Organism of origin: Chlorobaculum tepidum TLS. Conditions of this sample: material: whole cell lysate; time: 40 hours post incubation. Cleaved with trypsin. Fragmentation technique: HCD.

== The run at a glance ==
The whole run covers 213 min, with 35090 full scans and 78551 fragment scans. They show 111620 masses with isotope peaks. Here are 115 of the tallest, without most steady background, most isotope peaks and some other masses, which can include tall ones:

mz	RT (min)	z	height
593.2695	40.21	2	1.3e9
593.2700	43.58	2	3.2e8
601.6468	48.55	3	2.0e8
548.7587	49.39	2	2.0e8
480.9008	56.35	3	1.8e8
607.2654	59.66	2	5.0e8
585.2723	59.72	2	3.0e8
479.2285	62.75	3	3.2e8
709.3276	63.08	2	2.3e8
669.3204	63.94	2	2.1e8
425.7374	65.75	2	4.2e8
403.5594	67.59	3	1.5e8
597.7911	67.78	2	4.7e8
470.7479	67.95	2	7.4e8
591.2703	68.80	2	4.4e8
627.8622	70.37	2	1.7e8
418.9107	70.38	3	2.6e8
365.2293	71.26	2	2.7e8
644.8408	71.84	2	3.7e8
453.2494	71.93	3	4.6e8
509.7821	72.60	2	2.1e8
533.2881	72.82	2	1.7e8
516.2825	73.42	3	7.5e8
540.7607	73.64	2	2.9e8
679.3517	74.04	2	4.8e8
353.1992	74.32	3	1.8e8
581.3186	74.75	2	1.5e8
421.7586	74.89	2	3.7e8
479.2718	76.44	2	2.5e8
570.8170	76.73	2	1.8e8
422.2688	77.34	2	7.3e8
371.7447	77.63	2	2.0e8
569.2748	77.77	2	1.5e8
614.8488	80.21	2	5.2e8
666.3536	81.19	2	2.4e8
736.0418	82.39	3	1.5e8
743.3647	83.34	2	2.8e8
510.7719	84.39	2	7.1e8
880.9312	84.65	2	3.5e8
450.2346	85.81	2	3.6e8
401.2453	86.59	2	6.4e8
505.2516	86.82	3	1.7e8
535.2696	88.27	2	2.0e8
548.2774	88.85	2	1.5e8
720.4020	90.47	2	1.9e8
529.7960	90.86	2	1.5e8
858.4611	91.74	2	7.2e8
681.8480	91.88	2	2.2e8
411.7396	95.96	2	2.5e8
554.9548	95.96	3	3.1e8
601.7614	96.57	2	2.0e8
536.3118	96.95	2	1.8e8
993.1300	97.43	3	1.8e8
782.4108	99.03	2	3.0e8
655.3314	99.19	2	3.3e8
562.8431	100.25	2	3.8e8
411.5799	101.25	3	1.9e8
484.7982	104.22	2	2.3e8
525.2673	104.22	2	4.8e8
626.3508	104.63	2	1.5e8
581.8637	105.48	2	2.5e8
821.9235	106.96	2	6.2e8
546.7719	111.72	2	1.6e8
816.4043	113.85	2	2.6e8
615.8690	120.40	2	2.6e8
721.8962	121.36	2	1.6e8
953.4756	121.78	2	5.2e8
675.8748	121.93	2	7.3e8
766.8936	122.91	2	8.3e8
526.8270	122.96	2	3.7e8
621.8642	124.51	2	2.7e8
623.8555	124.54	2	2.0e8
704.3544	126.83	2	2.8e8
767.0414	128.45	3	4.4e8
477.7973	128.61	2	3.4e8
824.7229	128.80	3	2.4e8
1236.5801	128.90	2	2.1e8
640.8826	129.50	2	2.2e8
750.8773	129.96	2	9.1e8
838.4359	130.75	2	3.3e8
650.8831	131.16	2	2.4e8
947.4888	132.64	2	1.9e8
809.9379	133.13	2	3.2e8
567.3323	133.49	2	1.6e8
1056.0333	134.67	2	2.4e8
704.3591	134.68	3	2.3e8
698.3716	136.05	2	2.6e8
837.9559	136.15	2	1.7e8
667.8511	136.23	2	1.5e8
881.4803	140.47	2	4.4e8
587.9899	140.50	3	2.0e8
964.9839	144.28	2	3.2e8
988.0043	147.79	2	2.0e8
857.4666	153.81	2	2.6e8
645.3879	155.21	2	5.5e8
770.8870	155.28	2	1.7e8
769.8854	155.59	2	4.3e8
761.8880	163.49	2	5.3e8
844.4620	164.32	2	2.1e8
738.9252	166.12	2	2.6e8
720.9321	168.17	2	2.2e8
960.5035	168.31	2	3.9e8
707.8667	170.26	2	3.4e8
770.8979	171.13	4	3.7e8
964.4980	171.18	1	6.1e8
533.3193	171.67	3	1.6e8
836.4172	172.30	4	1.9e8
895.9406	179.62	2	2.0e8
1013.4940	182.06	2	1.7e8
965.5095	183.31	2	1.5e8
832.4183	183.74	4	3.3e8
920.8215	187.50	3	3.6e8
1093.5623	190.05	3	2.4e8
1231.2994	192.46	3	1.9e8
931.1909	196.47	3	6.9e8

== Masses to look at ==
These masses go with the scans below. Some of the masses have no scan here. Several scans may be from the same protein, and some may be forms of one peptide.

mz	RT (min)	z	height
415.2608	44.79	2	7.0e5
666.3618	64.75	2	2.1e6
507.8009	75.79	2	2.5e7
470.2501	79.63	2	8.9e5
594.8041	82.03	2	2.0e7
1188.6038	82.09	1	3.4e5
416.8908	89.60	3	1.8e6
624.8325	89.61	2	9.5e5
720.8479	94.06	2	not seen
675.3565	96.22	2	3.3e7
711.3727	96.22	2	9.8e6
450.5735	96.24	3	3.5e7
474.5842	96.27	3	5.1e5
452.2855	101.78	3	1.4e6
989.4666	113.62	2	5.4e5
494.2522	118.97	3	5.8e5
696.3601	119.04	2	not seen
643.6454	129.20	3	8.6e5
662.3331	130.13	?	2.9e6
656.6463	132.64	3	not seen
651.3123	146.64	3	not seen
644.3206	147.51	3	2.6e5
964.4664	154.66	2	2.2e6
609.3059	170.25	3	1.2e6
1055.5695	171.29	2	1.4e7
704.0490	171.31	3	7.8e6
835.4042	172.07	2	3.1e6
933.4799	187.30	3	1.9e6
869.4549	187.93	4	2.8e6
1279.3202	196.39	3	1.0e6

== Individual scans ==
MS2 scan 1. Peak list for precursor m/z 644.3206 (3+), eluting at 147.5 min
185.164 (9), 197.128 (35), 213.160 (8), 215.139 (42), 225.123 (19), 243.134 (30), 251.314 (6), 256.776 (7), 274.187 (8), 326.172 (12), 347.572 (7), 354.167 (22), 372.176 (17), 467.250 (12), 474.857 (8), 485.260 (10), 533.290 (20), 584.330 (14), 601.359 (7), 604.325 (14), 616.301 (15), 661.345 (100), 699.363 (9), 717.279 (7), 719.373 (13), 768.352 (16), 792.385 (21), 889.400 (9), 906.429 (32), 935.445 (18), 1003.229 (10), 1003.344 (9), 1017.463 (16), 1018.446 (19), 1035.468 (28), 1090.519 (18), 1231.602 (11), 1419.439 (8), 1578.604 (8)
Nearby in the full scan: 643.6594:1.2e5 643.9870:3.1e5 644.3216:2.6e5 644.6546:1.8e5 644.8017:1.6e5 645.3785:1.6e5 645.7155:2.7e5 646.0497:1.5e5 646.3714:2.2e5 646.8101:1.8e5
Fragment assignments: 185.164 internal LV-CO, 197.128 internal PV, 213.160 internal LV, 215.139 a2, 225.123 b2-H2O, 243.134 b2, 274.187 y2, 326.172 internal PVE, 354.167 b3-H2O, 372.176 b3, 467.250 b4-H2O, 485.260 b4, 533.290 y4, 584.330 b5, 604.325 y5, 616.301 y11^2, 661.345 y6, 699.363 b6, 792.385 y7, 889.400 y8-NH3, 906.429 y8, 1017.463 y9-H2O, 1018.446 y9-NH3, 1035.468 y9, 1231.602 y11
First choice: EIELVDPVENMGAQMVR as its M+1 isotope
Posterior probability: 99%

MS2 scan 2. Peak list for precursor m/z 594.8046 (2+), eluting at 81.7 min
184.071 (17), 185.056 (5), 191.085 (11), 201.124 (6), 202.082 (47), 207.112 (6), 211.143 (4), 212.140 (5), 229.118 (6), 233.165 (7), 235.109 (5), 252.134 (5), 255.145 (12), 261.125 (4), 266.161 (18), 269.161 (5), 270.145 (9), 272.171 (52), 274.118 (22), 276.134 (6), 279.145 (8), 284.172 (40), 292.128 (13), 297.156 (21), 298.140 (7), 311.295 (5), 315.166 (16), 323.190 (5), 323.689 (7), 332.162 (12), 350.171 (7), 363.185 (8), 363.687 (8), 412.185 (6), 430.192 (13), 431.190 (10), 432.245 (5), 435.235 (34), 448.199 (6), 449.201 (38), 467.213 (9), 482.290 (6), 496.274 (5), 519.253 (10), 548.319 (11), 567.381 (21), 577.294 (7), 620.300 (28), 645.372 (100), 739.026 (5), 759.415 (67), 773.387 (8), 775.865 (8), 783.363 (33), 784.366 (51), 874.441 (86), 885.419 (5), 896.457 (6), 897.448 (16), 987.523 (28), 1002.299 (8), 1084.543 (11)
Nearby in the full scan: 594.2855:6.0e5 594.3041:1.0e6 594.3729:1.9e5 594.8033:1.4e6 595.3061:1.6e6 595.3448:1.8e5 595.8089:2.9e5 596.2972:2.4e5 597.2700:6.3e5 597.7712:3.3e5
Fragment assignments: 184.071 b2-H2O, 185.056 b2-NH3, 201.124 internal SI, 202.082 b2, 211.143 internal PI, 229.118 internal ID, 255.145 y2-NH3, 261.125 internal YP, 272.171 y2, 297.156 b3-H2O, 298.140 b3-NH3, 315.166 b3, 323.190 y5^2, 412.185 b4-H2O, 430.192 b4, 435.235 y3, 548.319 y4, 645.372 y5, 759.415 y6, 874.441 y7, 987.523 y8
First choice: NSIDNPIYPR
Posterior probability: 99%
Probably mixed in: GSFLYTASGER/2 at m/z 594.29, with 292.128 b3, 519.253 y5, 620.300 y6, 783.363 y7

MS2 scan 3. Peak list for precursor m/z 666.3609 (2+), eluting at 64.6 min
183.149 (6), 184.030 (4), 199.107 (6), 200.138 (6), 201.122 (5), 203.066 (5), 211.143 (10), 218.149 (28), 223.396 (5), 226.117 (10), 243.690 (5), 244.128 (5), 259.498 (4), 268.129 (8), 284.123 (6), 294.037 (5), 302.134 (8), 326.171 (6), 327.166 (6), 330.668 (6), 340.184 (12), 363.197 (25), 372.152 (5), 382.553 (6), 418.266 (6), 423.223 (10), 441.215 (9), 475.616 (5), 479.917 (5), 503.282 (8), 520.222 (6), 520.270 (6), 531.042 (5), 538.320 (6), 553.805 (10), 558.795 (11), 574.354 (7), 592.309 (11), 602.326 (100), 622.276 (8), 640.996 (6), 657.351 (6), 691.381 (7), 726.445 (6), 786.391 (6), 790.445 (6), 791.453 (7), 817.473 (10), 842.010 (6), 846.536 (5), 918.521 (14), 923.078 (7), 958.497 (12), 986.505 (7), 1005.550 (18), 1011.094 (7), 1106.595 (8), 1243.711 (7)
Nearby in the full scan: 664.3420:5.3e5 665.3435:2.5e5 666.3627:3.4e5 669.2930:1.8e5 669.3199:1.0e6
Fragment assignments: 199.107 internal PT, 200.138 y2-H2O, 201.122 y2-NH3, 218.149 y2, 226.117 b3, 244.128 internal KD, 327.166 b4, 418.266 y4, 503.282 y10^2, 553.805 y11^2, 574.354 y6, 602.326 y12^2, 657.351 p-H2O^2, 817.473 y8, 918.521 y9, 1005.550 y10, 1106.595 y11
First choice: GAPTSTKDGVTVAK
Posterior probability: 99%

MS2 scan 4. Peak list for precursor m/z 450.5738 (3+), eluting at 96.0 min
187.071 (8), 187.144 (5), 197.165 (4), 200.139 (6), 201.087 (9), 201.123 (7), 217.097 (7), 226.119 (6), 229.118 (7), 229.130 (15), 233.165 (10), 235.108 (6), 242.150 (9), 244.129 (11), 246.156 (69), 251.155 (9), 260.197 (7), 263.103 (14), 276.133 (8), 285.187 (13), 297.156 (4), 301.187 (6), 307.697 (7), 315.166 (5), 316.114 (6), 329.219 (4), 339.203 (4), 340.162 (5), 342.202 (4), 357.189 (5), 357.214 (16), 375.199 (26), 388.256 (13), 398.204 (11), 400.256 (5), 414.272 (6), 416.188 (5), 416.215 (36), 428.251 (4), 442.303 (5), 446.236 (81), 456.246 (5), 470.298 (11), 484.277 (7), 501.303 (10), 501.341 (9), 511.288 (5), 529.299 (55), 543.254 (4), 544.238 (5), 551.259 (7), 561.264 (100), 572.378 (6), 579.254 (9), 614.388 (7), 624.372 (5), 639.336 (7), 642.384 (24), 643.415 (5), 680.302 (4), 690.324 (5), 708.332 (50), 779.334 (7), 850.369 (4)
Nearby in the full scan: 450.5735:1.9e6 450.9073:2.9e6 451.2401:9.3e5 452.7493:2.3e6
Fragment assignments: 187.071 internal DA, 200.139 internal AK, 201.087 internal AE, 201.123 internal DI-CO, 229.118 internal DI, 229.130 y2-NH3, 235.108 internal FD-CO, 244.129 internal KD, 246.156 y2, 263.103 internal FD, 301.187 b3, 315.166 internal AKD, 316.114 internal DAE, 342.202 internal DIL, 357.189 y3-H2O, 357.214 internal KDI, 375.199 y3, 398.204 b4-H2O, 416.215 b4, 428.251 internal AKDI, 446.236 y4, 470.298 internal KDIL, 501.303 a5, 511.288 b5-H2O, 529.299 b5, 543.254 y5-H2O, 544.238 y5-NH3, 561.264 y5, 614.388 a6, 624.372 b6-H2O, 642.384 b6, 690.324 y6-H2O, 708.332 y6
First choice: TAKDILFDAEAR
Posterior probability: 99%

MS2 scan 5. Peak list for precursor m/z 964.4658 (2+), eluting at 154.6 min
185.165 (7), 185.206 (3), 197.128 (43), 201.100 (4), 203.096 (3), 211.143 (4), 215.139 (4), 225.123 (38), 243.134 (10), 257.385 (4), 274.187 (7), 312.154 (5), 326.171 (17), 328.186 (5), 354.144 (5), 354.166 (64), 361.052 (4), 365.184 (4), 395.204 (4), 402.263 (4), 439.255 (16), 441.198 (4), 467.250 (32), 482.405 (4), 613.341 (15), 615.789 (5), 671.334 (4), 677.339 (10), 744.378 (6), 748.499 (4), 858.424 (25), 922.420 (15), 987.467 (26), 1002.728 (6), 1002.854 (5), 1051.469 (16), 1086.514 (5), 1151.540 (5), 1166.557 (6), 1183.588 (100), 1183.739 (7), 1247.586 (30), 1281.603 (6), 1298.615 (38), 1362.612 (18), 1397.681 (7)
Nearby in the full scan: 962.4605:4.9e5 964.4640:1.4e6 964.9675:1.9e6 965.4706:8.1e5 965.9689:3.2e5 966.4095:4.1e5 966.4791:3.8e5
Fragment assignments: 197.128 a2, 215.139 internal IE-CO, 225.123 b2, 243.134 internal IE, 274.187 y2, 312.154 internal VDP, 326.171 a3, 328.186 internal LVD, 354.166 b3, 439.255 a4, 441.198 internal DPVE, 467.250 b4, 613.341 y6-CH4SO, 615.789 y11-NH3^2, 677.339 y6, 744.378 y7-CH4SO, 858.424 y8-CH4SO, 922.420 y8, 987.467 y9-CH4SO, 1051.469 y9, 1183.588 y11-CH4SO, 1247.586 y11, 1298.615 y12-CH4SO, 1362.612 y12, 1397.681 y13-CH4SO
First choice: (pyro)-EIELVDPVENMGAQM(ox)VR
Posterior probability: 70%

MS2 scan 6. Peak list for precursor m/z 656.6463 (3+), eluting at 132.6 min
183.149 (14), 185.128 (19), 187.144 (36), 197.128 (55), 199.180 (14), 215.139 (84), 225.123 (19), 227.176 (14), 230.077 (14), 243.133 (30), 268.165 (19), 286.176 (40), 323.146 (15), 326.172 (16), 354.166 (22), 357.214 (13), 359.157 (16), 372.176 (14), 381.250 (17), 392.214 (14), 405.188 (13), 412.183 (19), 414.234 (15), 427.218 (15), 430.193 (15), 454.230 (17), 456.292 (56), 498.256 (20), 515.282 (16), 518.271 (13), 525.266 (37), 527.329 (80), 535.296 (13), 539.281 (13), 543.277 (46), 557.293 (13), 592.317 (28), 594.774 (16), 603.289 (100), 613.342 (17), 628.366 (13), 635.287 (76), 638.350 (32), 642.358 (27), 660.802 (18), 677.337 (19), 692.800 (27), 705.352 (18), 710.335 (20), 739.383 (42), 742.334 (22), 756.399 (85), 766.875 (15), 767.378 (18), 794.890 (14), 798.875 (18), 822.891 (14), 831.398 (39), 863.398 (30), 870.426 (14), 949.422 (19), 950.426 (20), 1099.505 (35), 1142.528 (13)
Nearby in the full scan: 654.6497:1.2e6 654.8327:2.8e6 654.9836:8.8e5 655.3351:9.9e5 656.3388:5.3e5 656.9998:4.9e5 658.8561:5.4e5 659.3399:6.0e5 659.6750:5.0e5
Fragment assignments: 215.139 a2, 225.123 b2-H2O, 243.133 b2, 354.166 b3-H2O, 372.176 b3, 603.289 y5-NH3, 613.342 y6-CH4SO, 635.287 y11^2, 660.802 y12-CH4SO^2, 677.337 y6, 692.800 y12^2, 710.335 y13-CH4SO^2, 742.334 y13^2, 766.875 y14-CH4SO^2, 767.378 y14-CH4SO^2+i, 798.875 y14^2, 831.398 y15-CH4SO^2, 863.398 y15^2, 1142.528 b10-H2O
First choice: EIELVDPVENMGAQM(ox)VR with a sodium ion in place of a proton (+21.982 Da) (unlocalised)
Posterior probability: 40%

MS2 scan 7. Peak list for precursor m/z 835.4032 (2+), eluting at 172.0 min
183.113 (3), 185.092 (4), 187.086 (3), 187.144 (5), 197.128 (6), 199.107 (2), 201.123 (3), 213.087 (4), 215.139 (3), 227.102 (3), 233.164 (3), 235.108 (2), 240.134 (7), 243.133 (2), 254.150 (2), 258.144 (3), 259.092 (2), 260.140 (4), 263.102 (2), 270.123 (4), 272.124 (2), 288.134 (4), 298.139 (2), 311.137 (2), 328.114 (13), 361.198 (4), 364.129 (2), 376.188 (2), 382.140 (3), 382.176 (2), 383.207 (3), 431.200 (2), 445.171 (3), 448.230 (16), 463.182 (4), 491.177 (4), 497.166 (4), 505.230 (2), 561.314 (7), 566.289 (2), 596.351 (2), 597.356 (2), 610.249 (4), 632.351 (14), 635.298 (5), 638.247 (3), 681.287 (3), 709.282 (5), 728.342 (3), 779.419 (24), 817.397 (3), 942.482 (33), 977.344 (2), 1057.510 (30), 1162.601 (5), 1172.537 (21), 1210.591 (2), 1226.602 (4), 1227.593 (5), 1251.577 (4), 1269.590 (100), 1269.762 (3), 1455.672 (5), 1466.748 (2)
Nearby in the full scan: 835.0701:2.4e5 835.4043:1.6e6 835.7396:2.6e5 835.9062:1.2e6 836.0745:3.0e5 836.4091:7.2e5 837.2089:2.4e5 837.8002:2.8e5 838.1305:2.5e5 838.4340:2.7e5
Fragment assignments: 183.113 internal IS-H2O, 185.092 internal PD-CO, 187.144 a2, 197.128 b2-H2O, 201.123 internal IS, 213.087 internal PD, 215.139 b2, 260.140 internal TW-CO, 270.123 internal TW-H2O, 288.134 internal TW, 311.137 internal YF, 328.114 internal PDD, 361.198 y2, 382.176 internal YFA, 383.207 b3-H2O, 431.200 y3-NH3, 448.230 y3, 491.177 internal PDDY, 561.314 y4, 632.351 y5, 635.298 y10^2, 638.247 internal PDDYF, 709.282 internal PDDYFA, 728.342 y11^2, 779.419 y6, 942.482 y7, 1057.510 y8, 1172.537 y9, 1251.577 y10-H2O, 1269.590 y10, 1455.672 y11
First choice: LTWPDDYFAISWR
Posterior probability: 99%

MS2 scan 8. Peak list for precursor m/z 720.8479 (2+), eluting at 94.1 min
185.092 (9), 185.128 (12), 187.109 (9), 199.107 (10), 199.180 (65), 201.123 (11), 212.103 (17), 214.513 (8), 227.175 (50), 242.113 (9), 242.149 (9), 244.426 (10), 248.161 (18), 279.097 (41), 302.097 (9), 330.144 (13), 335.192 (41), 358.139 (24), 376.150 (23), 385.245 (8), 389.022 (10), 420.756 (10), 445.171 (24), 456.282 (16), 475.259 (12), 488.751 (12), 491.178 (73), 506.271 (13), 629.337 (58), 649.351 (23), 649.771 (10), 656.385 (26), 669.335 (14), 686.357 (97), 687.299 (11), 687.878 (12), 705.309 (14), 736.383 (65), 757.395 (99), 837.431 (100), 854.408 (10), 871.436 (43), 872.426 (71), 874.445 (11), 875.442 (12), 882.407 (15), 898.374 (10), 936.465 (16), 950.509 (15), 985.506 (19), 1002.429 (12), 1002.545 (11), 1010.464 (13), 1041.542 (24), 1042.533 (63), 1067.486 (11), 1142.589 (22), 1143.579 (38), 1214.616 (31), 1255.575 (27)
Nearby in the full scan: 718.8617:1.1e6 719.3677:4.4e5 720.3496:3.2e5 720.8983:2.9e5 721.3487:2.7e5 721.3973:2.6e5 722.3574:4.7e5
Fragment assignments: 185.092 a2, 248.161 y2, 335.192 y3, 358.139 b3-H2O, 376.150 b3, 491.178 b4, 649.351 y6, 687.299 b6-H2O, 705.309 b6, 736.383 y7, 837.431 y8, 950.509 y9
First choice: (pyro)-QTYDLTSSNLSTK
Posterior probability: 99%

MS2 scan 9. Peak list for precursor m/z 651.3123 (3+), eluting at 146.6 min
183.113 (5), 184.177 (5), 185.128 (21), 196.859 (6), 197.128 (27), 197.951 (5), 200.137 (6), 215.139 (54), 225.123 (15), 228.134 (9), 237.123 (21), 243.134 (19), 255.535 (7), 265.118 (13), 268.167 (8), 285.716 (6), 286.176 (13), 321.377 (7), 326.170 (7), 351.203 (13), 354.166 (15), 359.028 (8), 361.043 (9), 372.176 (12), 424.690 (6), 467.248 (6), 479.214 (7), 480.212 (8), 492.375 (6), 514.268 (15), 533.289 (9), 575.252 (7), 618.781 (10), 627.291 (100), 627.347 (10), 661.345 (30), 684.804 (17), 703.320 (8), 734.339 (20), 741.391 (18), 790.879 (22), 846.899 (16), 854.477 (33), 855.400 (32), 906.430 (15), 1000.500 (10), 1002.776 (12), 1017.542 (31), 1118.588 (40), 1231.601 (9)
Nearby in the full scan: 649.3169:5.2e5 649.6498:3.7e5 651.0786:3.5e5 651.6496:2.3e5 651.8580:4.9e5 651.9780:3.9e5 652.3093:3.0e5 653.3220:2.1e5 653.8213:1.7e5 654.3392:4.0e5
Fragment assignments: 197.128 internal PV, 215.139 a2, 225.123 b2-H2O, 243.134 b2, 354.166 b3-H2O, 372.176 b3, 467.248 b4-H2O, 533.289 y4, 618.781 y11-NH3^2, 627.291 y11^2, 661.345 y6, 684.804 y12^2, 734.339 y13^2, 790.879 y14^2, 855.400 y15^2, 906.430 y8
First choice: EIELVDPVENMGAQMVR and a sodium ion in place of a proton (+21.982 Da), position not fixed by the fragments
Posterior probability: 90%

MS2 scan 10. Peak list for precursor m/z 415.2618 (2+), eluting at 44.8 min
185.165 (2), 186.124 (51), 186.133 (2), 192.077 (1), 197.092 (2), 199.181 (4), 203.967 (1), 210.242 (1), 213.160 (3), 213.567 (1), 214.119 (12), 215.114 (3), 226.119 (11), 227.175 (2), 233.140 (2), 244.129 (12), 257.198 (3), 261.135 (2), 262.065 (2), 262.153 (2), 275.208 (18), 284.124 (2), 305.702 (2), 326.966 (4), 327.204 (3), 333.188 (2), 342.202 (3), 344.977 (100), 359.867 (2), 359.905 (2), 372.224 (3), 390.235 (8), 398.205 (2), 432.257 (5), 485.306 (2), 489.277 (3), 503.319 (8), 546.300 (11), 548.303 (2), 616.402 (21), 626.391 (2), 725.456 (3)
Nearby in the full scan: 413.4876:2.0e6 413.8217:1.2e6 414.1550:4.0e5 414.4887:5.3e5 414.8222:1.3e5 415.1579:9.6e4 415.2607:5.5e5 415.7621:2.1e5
Fragment assignments: 186.124 a2, 197.092 b2-NH3, 214.119 b2, 257.198 y2-H2O, 275.208 y2, 327.204 b3, 342.202 internal LID, 372.224 y3-H2O, 390.235 y3, 485.306 y4-H2O, 503.319 y4, 616.402 y5
First choice: NVLIDKK
Posterior probability: 99%

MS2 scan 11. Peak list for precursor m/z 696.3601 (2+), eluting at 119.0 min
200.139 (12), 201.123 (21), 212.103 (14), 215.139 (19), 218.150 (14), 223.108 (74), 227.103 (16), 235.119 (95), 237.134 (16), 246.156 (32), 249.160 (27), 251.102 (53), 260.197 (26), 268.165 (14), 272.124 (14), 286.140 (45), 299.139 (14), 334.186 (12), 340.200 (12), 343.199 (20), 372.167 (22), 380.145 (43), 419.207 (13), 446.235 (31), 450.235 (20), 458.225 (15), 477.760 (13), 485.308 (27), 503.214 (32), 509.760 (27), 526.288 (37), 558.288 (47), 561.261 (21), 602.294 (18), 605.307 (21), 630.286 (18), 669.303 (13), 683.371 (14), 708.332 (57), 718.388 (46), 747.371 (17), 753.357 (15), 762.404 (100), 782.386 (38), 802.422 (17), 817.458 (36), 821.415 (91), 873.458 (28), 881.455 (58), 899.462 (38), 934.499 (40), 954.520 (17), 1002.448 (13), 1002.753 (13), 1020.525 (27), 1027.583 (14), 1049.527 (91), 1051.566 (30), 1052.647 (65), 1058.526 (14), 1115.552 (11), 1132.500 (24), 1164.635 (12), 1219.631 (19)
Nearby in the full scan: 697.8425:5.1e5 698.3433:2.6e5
Against scan 4, the neutral mass is about 42.01 Da heavier. Recurring here: scan 4's y2, y4, y5 and y6. Shifted by that mass: that scan's b3 to 343.199, b4 to 458.225.
Fragment assignments: 246.156 y2, 272.124 internal AEA, 334.186 b6-NH3^2, 343.199 b3, 446.235 y4, 458.225 b4, 561.261 y5, 708.332 y6, 821.415 y7, 934.499 y8, 1049.527 y9
First choice: (ac)-TAKDILFDAEAR
Posterior probability: 70%
Lower-ranked matches: TAK(ac)DILFDAEAR, probability 30%

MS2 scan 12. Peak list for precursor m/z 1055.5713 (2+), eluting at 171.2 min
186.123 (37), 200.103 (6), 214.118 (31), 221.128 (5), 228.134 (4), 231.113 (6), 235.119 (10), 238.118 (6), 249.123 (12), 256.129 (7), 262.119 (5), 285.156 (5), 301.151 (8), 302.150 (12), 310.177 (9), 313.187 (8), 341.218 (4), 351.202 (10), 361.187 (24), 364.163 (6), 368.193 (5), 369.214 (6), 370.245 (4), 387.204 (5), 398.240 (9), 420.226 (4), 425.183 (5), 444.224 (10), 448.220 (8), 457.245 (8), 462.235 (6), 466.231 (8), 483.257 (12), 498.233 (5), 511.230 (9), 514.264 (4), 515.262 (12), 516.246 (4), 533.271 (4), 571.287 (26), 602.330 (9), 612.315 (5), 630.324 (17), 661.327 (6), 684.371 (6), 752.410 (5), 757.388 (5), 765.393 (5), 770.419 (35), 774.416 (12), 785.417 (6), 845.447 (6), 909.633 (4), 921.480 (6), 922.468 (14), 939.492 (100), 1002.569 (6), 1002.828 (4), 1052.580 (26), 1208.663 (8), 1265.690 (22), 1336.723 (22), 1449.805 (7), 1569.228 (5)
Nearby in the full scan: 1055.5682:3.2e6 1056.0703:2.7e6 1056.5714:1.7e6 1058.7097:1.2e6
Fragment assignments: 186.123 a2, 200.103 internal AQ, 214.118 b2, 221.128 internal FT-CO, 228.134 internal IN, 231.113 internal FT-H2O, 238.118 internal PGT-H2O, 249.123 internal FT, 256.129 internal PGT, 262.119 internal NF, 285.156 internal AGGV, 301.151 internal TAQ, 310.177 y2, 313.187 internal AQL, 361.187 b3, 369.214 internal LPGT, 425.183 internal NFY, 444.224 b4-H2O, 448.220 internal FTAQ, 457.245 y3, 462.235 b4, 483.257 internal PGTIN, 515.262 b5-H2O, 516.246 b5-NH3, 533.271 b5, 571.287 y4, 630.324 internal PGTINF, 661.327 b6, 684.371 y5, 757.388 b7-NH3, 774.416 b7, 785.417 y6, 845.447 b8, 921.480 y8-H2O, 922.468 y8-NH3, 939.492 y8, 1052.580 y9, 1208.663 y11, 1265.690 y12, 1336.723 y13, 1449.805 y14
First choice: NVFTAQLAGGVLPGTINFYK
Posterior probability: 99%

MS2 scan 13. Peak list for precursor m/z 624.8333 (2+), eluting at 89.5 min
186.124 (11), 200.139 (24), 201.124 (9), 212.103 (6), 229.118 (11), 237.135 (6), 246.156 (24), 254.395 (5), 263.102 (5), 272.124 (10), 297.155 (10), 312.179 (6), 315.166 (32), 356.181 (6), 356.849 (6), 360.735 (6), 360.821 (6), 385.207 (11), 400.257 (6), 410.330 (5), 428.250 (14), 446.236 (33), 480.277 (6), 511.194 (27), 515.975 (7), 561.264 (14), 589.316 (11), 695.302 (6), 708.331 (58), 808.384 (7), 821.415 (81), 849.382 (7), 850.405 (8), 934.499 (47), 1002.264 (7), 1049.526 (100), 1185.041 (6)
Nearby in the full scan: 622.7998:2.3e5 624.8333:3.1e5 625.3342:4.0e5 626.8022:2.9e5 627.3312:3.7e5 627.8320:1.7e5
Against scan 4, this peptide measures about 101.05 Da lighter. The peaks in common include scan 4's y2, y4, y5 and y6. Shifted by that mass: scan 4's b3 to 200.139 (b2 here), b4 to 315.166 (b3 here), b5 to 428.250 (b4 here).
Fragment assignments: 200.139 b2, 201.124 internal DI-CO, 229.118 internal DI, 246.156 y2, 263.102 internal FD, 272.124 internal AEA, 297.155 b3-H2O, 315.166 b3, 400.257 a4, 428.250 b4, 446.236 y4, 561.264 y5, 589.316 y10^2, 708.331 y6, 821.415 y7, 934.499 y8, 1049.526 y9
First choice: AKDILFDAEAR
Posterior probability: 99%

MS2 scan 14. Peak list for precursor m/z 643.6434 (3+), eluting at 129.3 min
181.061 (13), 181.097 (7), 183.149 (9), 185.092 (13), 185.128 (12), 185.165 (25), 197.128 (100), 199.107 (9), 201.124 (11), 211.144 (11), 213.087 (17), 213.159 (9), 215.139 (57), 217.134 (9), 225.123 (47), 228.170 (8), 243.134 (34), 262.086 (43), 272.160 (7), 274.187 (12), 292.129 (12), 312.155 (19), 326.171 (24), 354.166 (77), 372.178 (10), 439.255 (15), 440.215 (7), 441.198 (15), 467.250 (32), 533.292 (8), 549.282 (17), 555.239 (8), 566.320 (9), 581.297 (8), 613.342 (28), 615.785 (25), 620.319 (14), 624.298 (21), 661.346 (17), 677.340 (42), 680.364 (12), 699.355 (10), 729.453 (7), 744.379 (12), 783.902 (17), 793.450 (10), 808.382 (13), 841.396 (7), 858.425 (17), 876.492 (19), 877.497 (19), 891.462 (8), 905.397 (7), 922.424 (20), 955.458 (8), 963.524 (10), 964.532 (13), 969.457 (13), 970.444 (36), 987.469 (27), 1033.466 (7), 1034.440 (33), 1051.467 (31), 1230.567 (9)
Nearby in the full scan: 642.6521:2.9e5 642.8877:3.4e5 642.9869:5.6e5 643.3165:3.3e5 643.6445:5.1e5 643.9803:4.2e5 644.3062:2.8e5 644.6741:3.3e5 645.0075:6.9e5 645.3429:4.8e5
Fragment assignments: nothing assigned
First choice: unidentified

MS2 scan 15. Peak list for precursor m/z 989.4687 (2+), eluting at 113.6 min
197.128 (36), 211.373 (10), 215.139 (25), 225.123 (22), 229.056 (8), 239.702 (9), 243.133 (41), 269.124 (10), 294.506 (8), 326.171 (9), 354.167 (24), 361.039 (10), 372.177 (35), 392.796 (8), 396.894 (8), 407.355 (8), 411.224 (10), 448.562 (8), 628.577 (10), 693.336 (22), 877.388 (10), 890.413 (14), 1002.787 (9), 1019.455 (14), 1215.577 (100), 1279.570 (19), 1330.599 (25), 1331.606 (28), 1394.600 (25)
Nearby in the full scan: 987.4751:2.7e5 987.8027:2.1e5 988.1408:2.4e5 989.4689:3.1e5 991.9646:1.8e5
Fragment assignments: 215.139 a2, 225.123 b2-H2O, 243.133 b2, 326.171 internal PVE, 354.167 b3-H2O, 372.177 b3, 411.224 internal VDPV, 693.336 y6, 890.413 y8-CH4SO, 1019.455 y9-CH4SO, 1215.577 y11-CH4SO, 1279.570 y11, 1330.599 y12-CH4SO, 1331.606 y12-CH4SO+i, 1394.600 y12
First choice: EIELVDPVENM(ox)GAQM(diox)VR
Posterior probability: 35%

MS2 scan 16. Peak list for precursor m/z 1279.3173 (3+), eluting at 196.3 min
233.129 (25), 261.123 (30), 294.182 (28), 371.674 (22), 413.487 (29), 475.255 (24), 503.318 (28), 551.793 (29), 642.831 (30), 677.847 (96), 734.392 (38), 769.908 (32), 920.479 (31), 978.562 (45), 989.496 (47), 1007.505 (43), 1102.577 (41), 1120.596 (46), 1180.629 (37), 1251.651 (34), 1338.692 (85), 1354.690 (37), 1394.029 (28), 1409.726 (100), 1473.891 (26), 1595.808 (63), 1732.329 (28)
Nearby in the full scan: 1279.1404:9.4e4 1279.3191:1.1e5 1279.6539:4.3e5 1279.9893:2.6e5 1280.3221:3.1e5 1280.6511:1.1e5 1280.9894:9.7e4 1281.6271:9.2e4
Fragment assignments: 233.129 a2, 261.123 b2, 475.255 b4, 503.318 y4, 920.479 b9, 978.562 y8, 989.496 b10-H2O, 1007.505 b10, 1102.577 b11-H2O, 1120.596 b11, 1180.629 y10, 1251.651 y11, 1338.692 y12, 1354.690 b13, 1409.726 y13, 1595.808 y14
First choice: YPLTLSSSASIYALAFAEAGNLWASASDFNLTDLKK
Posterior probability: 75%
Lower-ranked matches: PYLTLSSSASIYALAFAEAGNLWASASDFNLTDLKK, probability 15%

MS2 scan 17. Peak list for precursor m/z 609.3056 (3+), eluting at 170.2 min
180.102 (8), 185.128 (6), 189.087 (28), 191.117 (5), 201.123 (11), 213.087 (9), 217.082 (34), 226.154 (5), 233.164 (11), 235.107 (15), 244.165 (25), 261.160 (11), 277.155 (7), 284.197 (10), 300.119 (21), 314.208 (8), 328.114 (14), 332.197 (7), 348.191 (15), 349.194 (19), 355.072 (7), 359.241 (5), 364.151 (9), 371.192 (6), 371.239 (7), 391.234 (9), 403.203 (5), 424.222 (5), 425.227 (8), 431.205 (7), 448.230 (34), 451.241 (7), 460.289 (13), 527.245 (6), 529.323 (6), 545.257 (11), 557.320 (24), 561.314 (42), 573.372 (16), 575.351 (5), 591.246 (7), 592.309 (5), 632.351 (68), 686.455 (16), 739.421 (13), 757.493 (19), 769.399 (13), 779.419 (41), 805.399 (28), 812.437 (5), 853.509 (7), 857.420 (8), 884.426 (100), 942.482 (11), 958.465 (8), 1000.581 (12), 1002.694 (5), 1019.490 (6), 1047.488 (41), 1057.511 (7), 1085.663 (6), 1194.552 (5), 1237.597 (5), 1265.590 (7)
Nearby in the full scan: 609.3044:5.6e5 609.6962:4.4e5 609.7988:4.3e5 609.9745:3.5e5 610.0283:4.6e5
Relative to scan 7, this peptide measures about 156.10 Da heavier. Recurring here: scan 7's y3, y4, y5, y6, y7 and y8. Shifted by that mass: that scan's b2 to 371.239 (b3 here).
Fragment assignments: 185.128 internal AI, 201.123 internal IS, 213.087 internal PD, 328.114 internal PDD, 332.197 internal FAI, 371.239 b3, 431.205 y3-NH3, 448.230 y3, 529.323 a4, 557.320 b4, 561.314 y4, 632.351 y5, 769.399 b6, 779.419 y6, 884.426 b7, 942.482 y7, 1019.490 a8, 1047.488 b8, 1057.511 y8, 1194.552 b9, 1237.597 a10, 1265.590 b10
First choice: RLTWPDDYFAISWR
Posterior probability: 99%
Probably mixed in: AVIVGNSTGGTLALLTALR/3 at m/z 609.70, with 284.197 b3, 359.241 y3, 460.289 y4, 573.372 y5, 686.455 y6, 757.493 y7, 1085.663 y11

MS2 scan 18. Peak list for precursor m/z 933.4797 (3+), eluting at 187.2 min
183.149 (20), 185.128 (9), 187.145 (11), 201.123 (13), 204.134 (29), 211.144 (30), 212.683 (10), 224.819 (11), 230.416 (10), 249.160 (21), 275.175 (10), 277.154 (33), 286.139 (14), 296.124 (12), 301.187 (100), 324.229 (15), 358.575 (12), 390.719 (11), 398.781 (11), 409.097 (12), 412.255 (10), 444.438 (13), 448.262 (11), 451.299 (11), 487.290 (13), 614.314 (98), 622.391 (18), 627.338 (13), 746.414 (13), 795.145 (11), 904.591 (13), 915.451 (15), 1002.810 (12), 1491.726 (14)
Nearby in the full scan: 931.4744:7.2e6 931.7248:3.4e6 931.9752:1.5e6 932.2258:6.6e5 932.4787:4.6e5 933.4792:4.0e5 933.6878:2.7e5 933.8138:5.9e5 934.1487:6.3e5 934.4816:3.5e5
Fragment assignments: 183.149 internal LP-CO, 204.134 y2, 211.144 internal LP, 249.160 a2, 277.154 b2, 286.139 internal GID, 301.187 y3, 324.229 internal LPI, 412.255 internal IIGQ, 487.290 b4, 614.314 y6, 622.391 internal PIIGQI
First choice: LYLPIIGQIGIDYGYGFDSVPSEPGK
Posterior probability: 60%

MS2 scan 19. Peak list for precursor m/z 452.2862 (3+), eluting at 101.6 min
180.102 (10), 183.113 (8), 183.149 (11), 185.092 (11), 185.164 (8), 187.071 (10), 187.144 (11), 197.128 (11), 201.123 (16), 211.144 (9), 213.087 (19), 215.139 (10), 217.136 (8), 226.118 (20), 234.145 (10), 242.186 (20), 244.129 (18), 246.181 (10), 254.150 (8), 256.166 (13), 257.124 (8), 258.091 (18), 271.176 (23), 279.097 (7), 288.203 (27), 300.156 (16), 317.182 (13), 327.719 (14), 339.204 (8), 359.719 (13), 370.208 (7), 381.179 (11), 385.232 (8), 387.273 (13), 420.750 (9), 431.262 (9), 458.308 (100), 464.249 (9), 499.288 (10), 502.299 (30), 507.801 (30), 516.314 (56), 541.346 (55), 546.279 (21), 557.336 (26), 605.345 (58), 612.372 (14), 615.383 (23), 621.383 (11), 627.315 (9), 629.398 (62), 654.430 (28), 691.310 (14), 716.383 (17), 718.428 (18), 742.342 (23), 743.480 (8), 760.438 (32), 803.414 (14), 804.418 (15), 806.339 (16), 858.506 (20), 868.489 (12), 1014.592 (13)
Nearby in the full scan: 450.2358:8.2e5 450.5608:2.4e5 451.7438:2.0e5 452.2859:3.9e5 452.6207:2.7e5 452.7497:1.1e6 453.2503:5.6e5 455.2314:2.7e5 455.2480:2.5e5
Fragment assignments: 242.186 b2, 246.181 y2, 420.750 y8-H2O^2, 431.262 y4, 499.288 y10-NH3^2, 502.299 y5, 507.801 y10^2, 557.336 y11^2, 612.372 b6, 615.383 y6, 621.383 y12^2, 743.480 y7, 858.506 y8, 1014.592 y10
First choice: LKVGVDKLANAVK
Posterior probability: 99%
Probably mixed in: ADLM(ox)GIIR/2 at m/z 452.75, with 187.071 b2, 288.203 y2, 300.156 b3, 458.308 y4, 605.345 y5, 718.428 y6

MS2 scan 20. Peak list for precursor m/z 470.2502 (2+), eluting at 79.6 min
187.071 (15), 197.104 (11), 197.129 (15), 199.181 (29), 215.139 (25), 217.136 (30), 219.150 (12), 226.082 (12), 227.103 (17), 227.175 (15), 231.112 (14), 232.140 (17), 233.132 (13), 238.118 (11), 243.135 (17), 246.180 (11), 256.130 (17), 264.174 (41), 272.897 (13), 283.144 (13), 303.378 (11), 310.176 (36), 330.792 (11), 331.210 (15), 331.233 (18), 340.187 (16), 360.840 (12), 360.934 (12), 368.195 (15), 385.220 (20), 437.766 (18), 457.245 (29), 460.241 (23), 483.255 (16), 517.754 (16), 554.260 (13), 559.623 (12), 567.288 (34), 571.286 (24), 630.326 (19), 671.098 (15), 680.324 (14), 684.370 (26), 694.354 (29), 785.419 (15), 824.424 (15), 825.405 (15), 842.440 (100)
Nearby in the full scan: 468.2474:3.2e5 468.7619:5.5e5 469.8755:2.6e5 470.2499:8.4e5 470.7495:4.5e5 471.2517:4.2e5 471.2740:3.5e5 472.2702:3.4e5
Compared with scan 12, the neutral mass is about 1170.64 Da lighter. The peaks in common include scan 12's y2, y3, y4, y5 and y6.
Fragment assignments: 238.118 b3-H2O, 256.130 b3, 310.176 y2, 457.245 y3, 483.255 b5, 554.260 y4-NH3, 571.286 y4, 630.326 b6, 684.370 y5, 785.419 y6, 824.424 y7-H2O, 825.405 y7-NH3, 842.440 y7
First choice: PGTINFYK
Posterior probability: 99%

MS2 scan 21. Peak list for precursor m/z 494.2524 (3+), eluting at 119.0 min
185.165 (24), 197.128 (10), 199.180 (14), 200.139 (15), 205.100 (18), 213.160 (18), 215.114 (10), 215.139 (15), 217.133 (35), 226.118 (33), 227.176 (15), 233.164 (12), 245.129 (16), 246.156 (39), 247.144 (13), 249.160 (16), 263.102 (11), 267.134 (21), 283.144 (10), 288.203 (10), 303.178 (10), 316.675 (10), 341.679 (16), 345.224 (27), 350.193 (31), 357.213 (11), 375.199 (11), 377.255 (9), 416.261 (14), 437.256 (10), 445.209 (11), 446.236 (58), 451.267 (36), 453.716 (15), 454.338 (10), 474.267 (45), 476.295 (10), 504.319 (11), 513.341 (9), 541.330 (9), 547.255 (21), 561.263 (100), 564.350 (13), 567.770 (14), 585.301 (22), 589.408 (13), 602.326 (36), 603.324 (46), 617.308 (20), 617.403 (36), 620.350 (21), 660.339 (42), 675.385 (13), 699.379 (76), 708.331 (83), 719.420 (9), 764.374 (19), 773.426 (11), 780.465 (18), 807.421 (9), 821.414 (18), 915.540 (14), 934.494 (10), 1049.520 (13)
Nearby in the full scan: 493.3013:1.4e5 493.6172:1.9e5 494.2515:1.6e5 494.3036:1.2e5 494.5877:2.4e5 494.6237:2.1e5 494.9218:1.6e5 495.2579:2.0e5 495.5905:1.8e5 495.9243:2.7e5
Compared with scan 4, the neutral mass is about 131.04 Da heavier. Shared peaks include scan 4's y2, y3, y4, y5 and y6. Shifted by that mass: scan 4's b4 to 547.255 (b5 here), b5 to 660.339 (b6 here), b6 to 773.426 (b7 here).
Fragment assignments: 205.100 a2, 246.156 y2, 357.213 internal KDI, 375.199 y3, 446.236 y4, 547.255 b5, 561.263 y5, 660.339 b6, 708.331 y6, 773.426 b7, 821.414 y7, 934.494 y8, 1049.520 y9
First choice: MTAKDILFDAEAR
Posterior probability: 99%

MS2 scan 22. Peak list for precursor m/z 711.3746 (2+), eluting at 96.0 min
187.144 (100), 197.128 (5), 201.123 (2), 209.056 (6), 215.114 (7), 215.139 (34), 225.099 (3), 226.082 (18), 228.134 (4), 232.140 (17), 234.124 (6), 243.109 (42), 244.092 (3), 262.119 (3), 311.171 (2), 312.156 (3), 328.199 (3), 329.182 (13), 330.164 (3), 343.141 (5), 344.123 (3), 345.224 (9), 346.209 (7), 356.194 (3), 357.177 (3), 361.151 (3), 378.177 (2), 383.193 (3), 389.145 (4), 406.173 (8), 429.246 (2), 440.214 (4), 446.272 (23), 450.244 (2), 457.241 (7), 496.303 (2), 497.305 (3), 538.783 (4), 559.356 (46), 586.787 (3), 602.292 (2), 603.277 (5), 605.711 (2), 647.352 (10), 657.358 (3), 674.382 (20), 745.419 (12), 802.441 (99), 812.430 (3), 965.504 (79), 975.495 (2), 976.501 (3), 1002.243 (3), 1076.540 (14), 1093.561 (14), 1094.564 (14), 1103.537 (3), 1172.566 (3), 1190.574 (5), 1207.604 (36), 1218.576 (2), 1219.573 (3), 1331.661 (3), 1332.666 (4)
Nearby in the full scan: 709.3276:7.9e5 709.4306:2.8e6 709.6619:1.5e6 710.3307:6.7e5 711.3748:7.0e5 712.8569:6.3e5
Fragment assignments: 187.144 a2, 197.128 b2-H2O, 215.114 y2-NH3, 215.139 b2, 228.134 internal IN, 232.140 y2, 243.109 internal NQ, 244.092 internal GAD, 311.171 b3-H2O, 312.156 b3-NH3, 328.199 y3-NH3, 329.182 b3, 330.164 internal DIT, 345.224 y3, 356.194 internal INQ, 357.177 internal GADI, 406.173 internal NQY, 429.246 y4-NH3, 440.214 b4-NH3, 446.272 y4, 457.241 b4, 559.356 y5, 602.292 b5-H2O, 603.277 b5-NH3, 657.358 y6-NH3, 674.382 y6, 745.419 y7, 802.441 y8, 965.504 y9, 1076.540 y10-NH3, 1093.561 y10, 1094.564 y10+i, 1190.574 y11-NH3, 1207.604 y11
First choice: TINQYGADITIGR
Posterior probability: 99%

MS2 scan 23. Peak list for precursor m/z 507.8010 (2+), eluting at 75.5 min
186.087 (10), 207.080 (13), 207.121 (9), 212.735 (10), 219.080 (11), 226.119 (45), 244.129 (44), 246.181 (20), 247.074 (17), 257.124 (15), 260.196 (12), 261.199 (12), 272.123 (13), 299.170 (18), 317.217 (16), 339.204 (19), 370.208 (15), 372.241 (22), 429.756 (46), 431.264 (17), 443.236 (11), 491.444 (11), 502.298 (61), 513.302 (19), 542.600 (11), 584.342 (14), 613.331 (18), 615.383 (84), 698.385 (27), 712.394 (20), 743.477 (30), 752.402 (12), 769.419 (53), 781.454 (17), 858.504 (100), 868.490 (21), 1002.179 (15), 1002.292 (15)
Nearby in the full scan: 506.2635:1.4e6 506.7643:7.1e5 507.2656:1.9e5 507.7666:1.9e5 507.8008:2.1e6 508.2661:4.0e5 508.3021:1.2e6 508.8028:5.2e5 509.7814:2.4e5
Against scan 19, this peptide measures about 340.25 Da lighter. Shared peaks include that scan's y2, y4, y5, y6, y7 and y8. Shifted by that mass: scan 19's b6 to 272.123 (b3 here).
Fragment assignments: 186.087 internal AN, 244.129 a3, 246.181 y2, 257.124 internal ANA, 272.123 b3, 299.170 internal LAN, 317.217 y3, 370.208 internal LANA, 372.241 y7^2, 429.756 y8^2, 431.264 y4, 502.298 y5, 513.302 b5, 584.342 b6, 615.383 y6, 698.385 b7, 743.477 y7, 752.402 b8-NH3, 769.419 b8, 858.504 y8, 868.490 b9
First choice: GVDKLANAVK
Posterior probability: 99%

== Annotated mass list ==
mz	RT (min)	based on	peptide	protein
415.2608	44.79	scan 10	NVLIDKK	groEL
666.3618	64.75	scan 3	GAPTSTKDGVTVAK	groEL
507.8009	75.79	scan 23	GVDKLANAVK	groEL
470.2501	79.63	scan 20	PGTINFYK	Outer membrane protein assembly factor BamA (Q8KFQ6)
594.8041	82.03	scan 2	NSIDNPIYPR	Outer membrane protein assembly factor BamA (Q8KFQ6)
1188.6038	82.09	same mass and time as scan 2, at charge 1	NSIDNPIYPR	Outer membrane protein assembly factor BamA (Q8KFQ6)
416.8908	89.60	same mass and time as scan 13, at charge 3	AKDILFDAEAR	groEL
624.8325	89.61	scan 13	AKDILFDAEAR	groEL
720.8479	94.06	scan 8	(pyro)-QTYDLTSSNLSTK	Outer membrane protein assembly factor BamA (Q8KFQ6)
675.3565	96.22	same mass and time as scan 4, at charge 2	TAKDILFDAEAR	groEL
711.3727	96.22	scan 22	TINQYGADITIGR	Outer membrane protein assembly factor BamA (Q8KFQ6)
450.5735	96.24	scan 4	TAKDILFDAEAR	groEL
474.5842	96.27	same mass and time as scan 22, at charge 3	TINQYGADITIGR	Outer membrane protein assembly factor BamA (Q8KFQ6)
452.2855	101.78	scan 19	LKVGVDKLANAVK	groEL
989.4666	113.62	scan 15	EIELVDPVENM(ox)GAQM(diox)VR (only a guess)	groEL, if the peptide is right
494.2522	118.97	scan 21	MTAKDILFDAEAR	groEL
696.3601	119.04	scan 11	(ac)-TAKDILFDAEAR (site uncertain)	groEL
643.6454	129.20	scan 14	unlabelled	-
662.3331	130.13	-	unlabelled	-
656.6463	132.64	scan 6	EIELVDPVENMGAQM(ox)VR with a sodium ion in place of a proton (+21.982 Da) (unlocalised) (only a guess)	groEL, if the peptide is right
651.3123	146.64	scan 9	EIELVDPVENMGAQMVR, carrying a sodium ion in place of a proton (+21.982 Da) at an undetermined site	groEL
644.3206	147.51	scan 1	EIELVDPVENMGAQMVR as its M+1 isotope	groEL
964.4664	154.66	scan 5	(pyro)-EIELVDPVENMGAQM(ox)VR (uncertain)	groEL, if the peptide is right
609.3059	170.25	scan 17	RLTWPDDYFAISWR	Outer membrane protein assembly factor BamA (Q8KFQ6)
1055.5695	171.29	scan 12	NVFTAQLAGGVLPGTINFYK	Outer membrane protein assembly factor BamA (Q8KFQ6)
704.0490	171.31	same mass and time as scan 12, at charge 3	NVFTAQLAGGVLPGTINFYK	Outer membrane protein assembly factor BamA (Q8KFQ6)
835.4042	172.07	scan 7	LTWPDDYFAISWR	Outer membrane protein assembly factor BamA (Q8KFQ6)
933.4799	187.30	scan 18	LYLPIIGQIGIDYGYGFDSVPSEPGK (uncertain)	Outer membrane protein assembly factor BamA (Q8KFQ6), if the peptide is right
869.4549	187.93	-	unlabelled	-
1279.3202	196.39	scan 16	YPLTLSSSASIYALAFAEAGNLWASASDFNLTDLKK (uncertain)	Outer membrane protein assembly factor BamA (Q8KFQ6), if the peptide is right

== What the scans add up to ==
- Scans 1, 3, 4, 9, 10, 11, 13, 19, 21 and 23: 8 peptides of Chaperonin GroEL (groEL, Q8KF02). These scans cover residues 1-13, 16-28, 37-43 and 45-75 of its 545 residues. Scans 5, 6 and 15 may belong here too.
- Scans 2, 7, 8, 12, 17, 20 and 22: 7 peptides of Outer membrane protein assembly factor BamA (CT0266, Q8KFQ6). These scans cover residues 556-595, 630-639 and 644-663 of its 836 residues. Scans 16 and 18 may belong here too.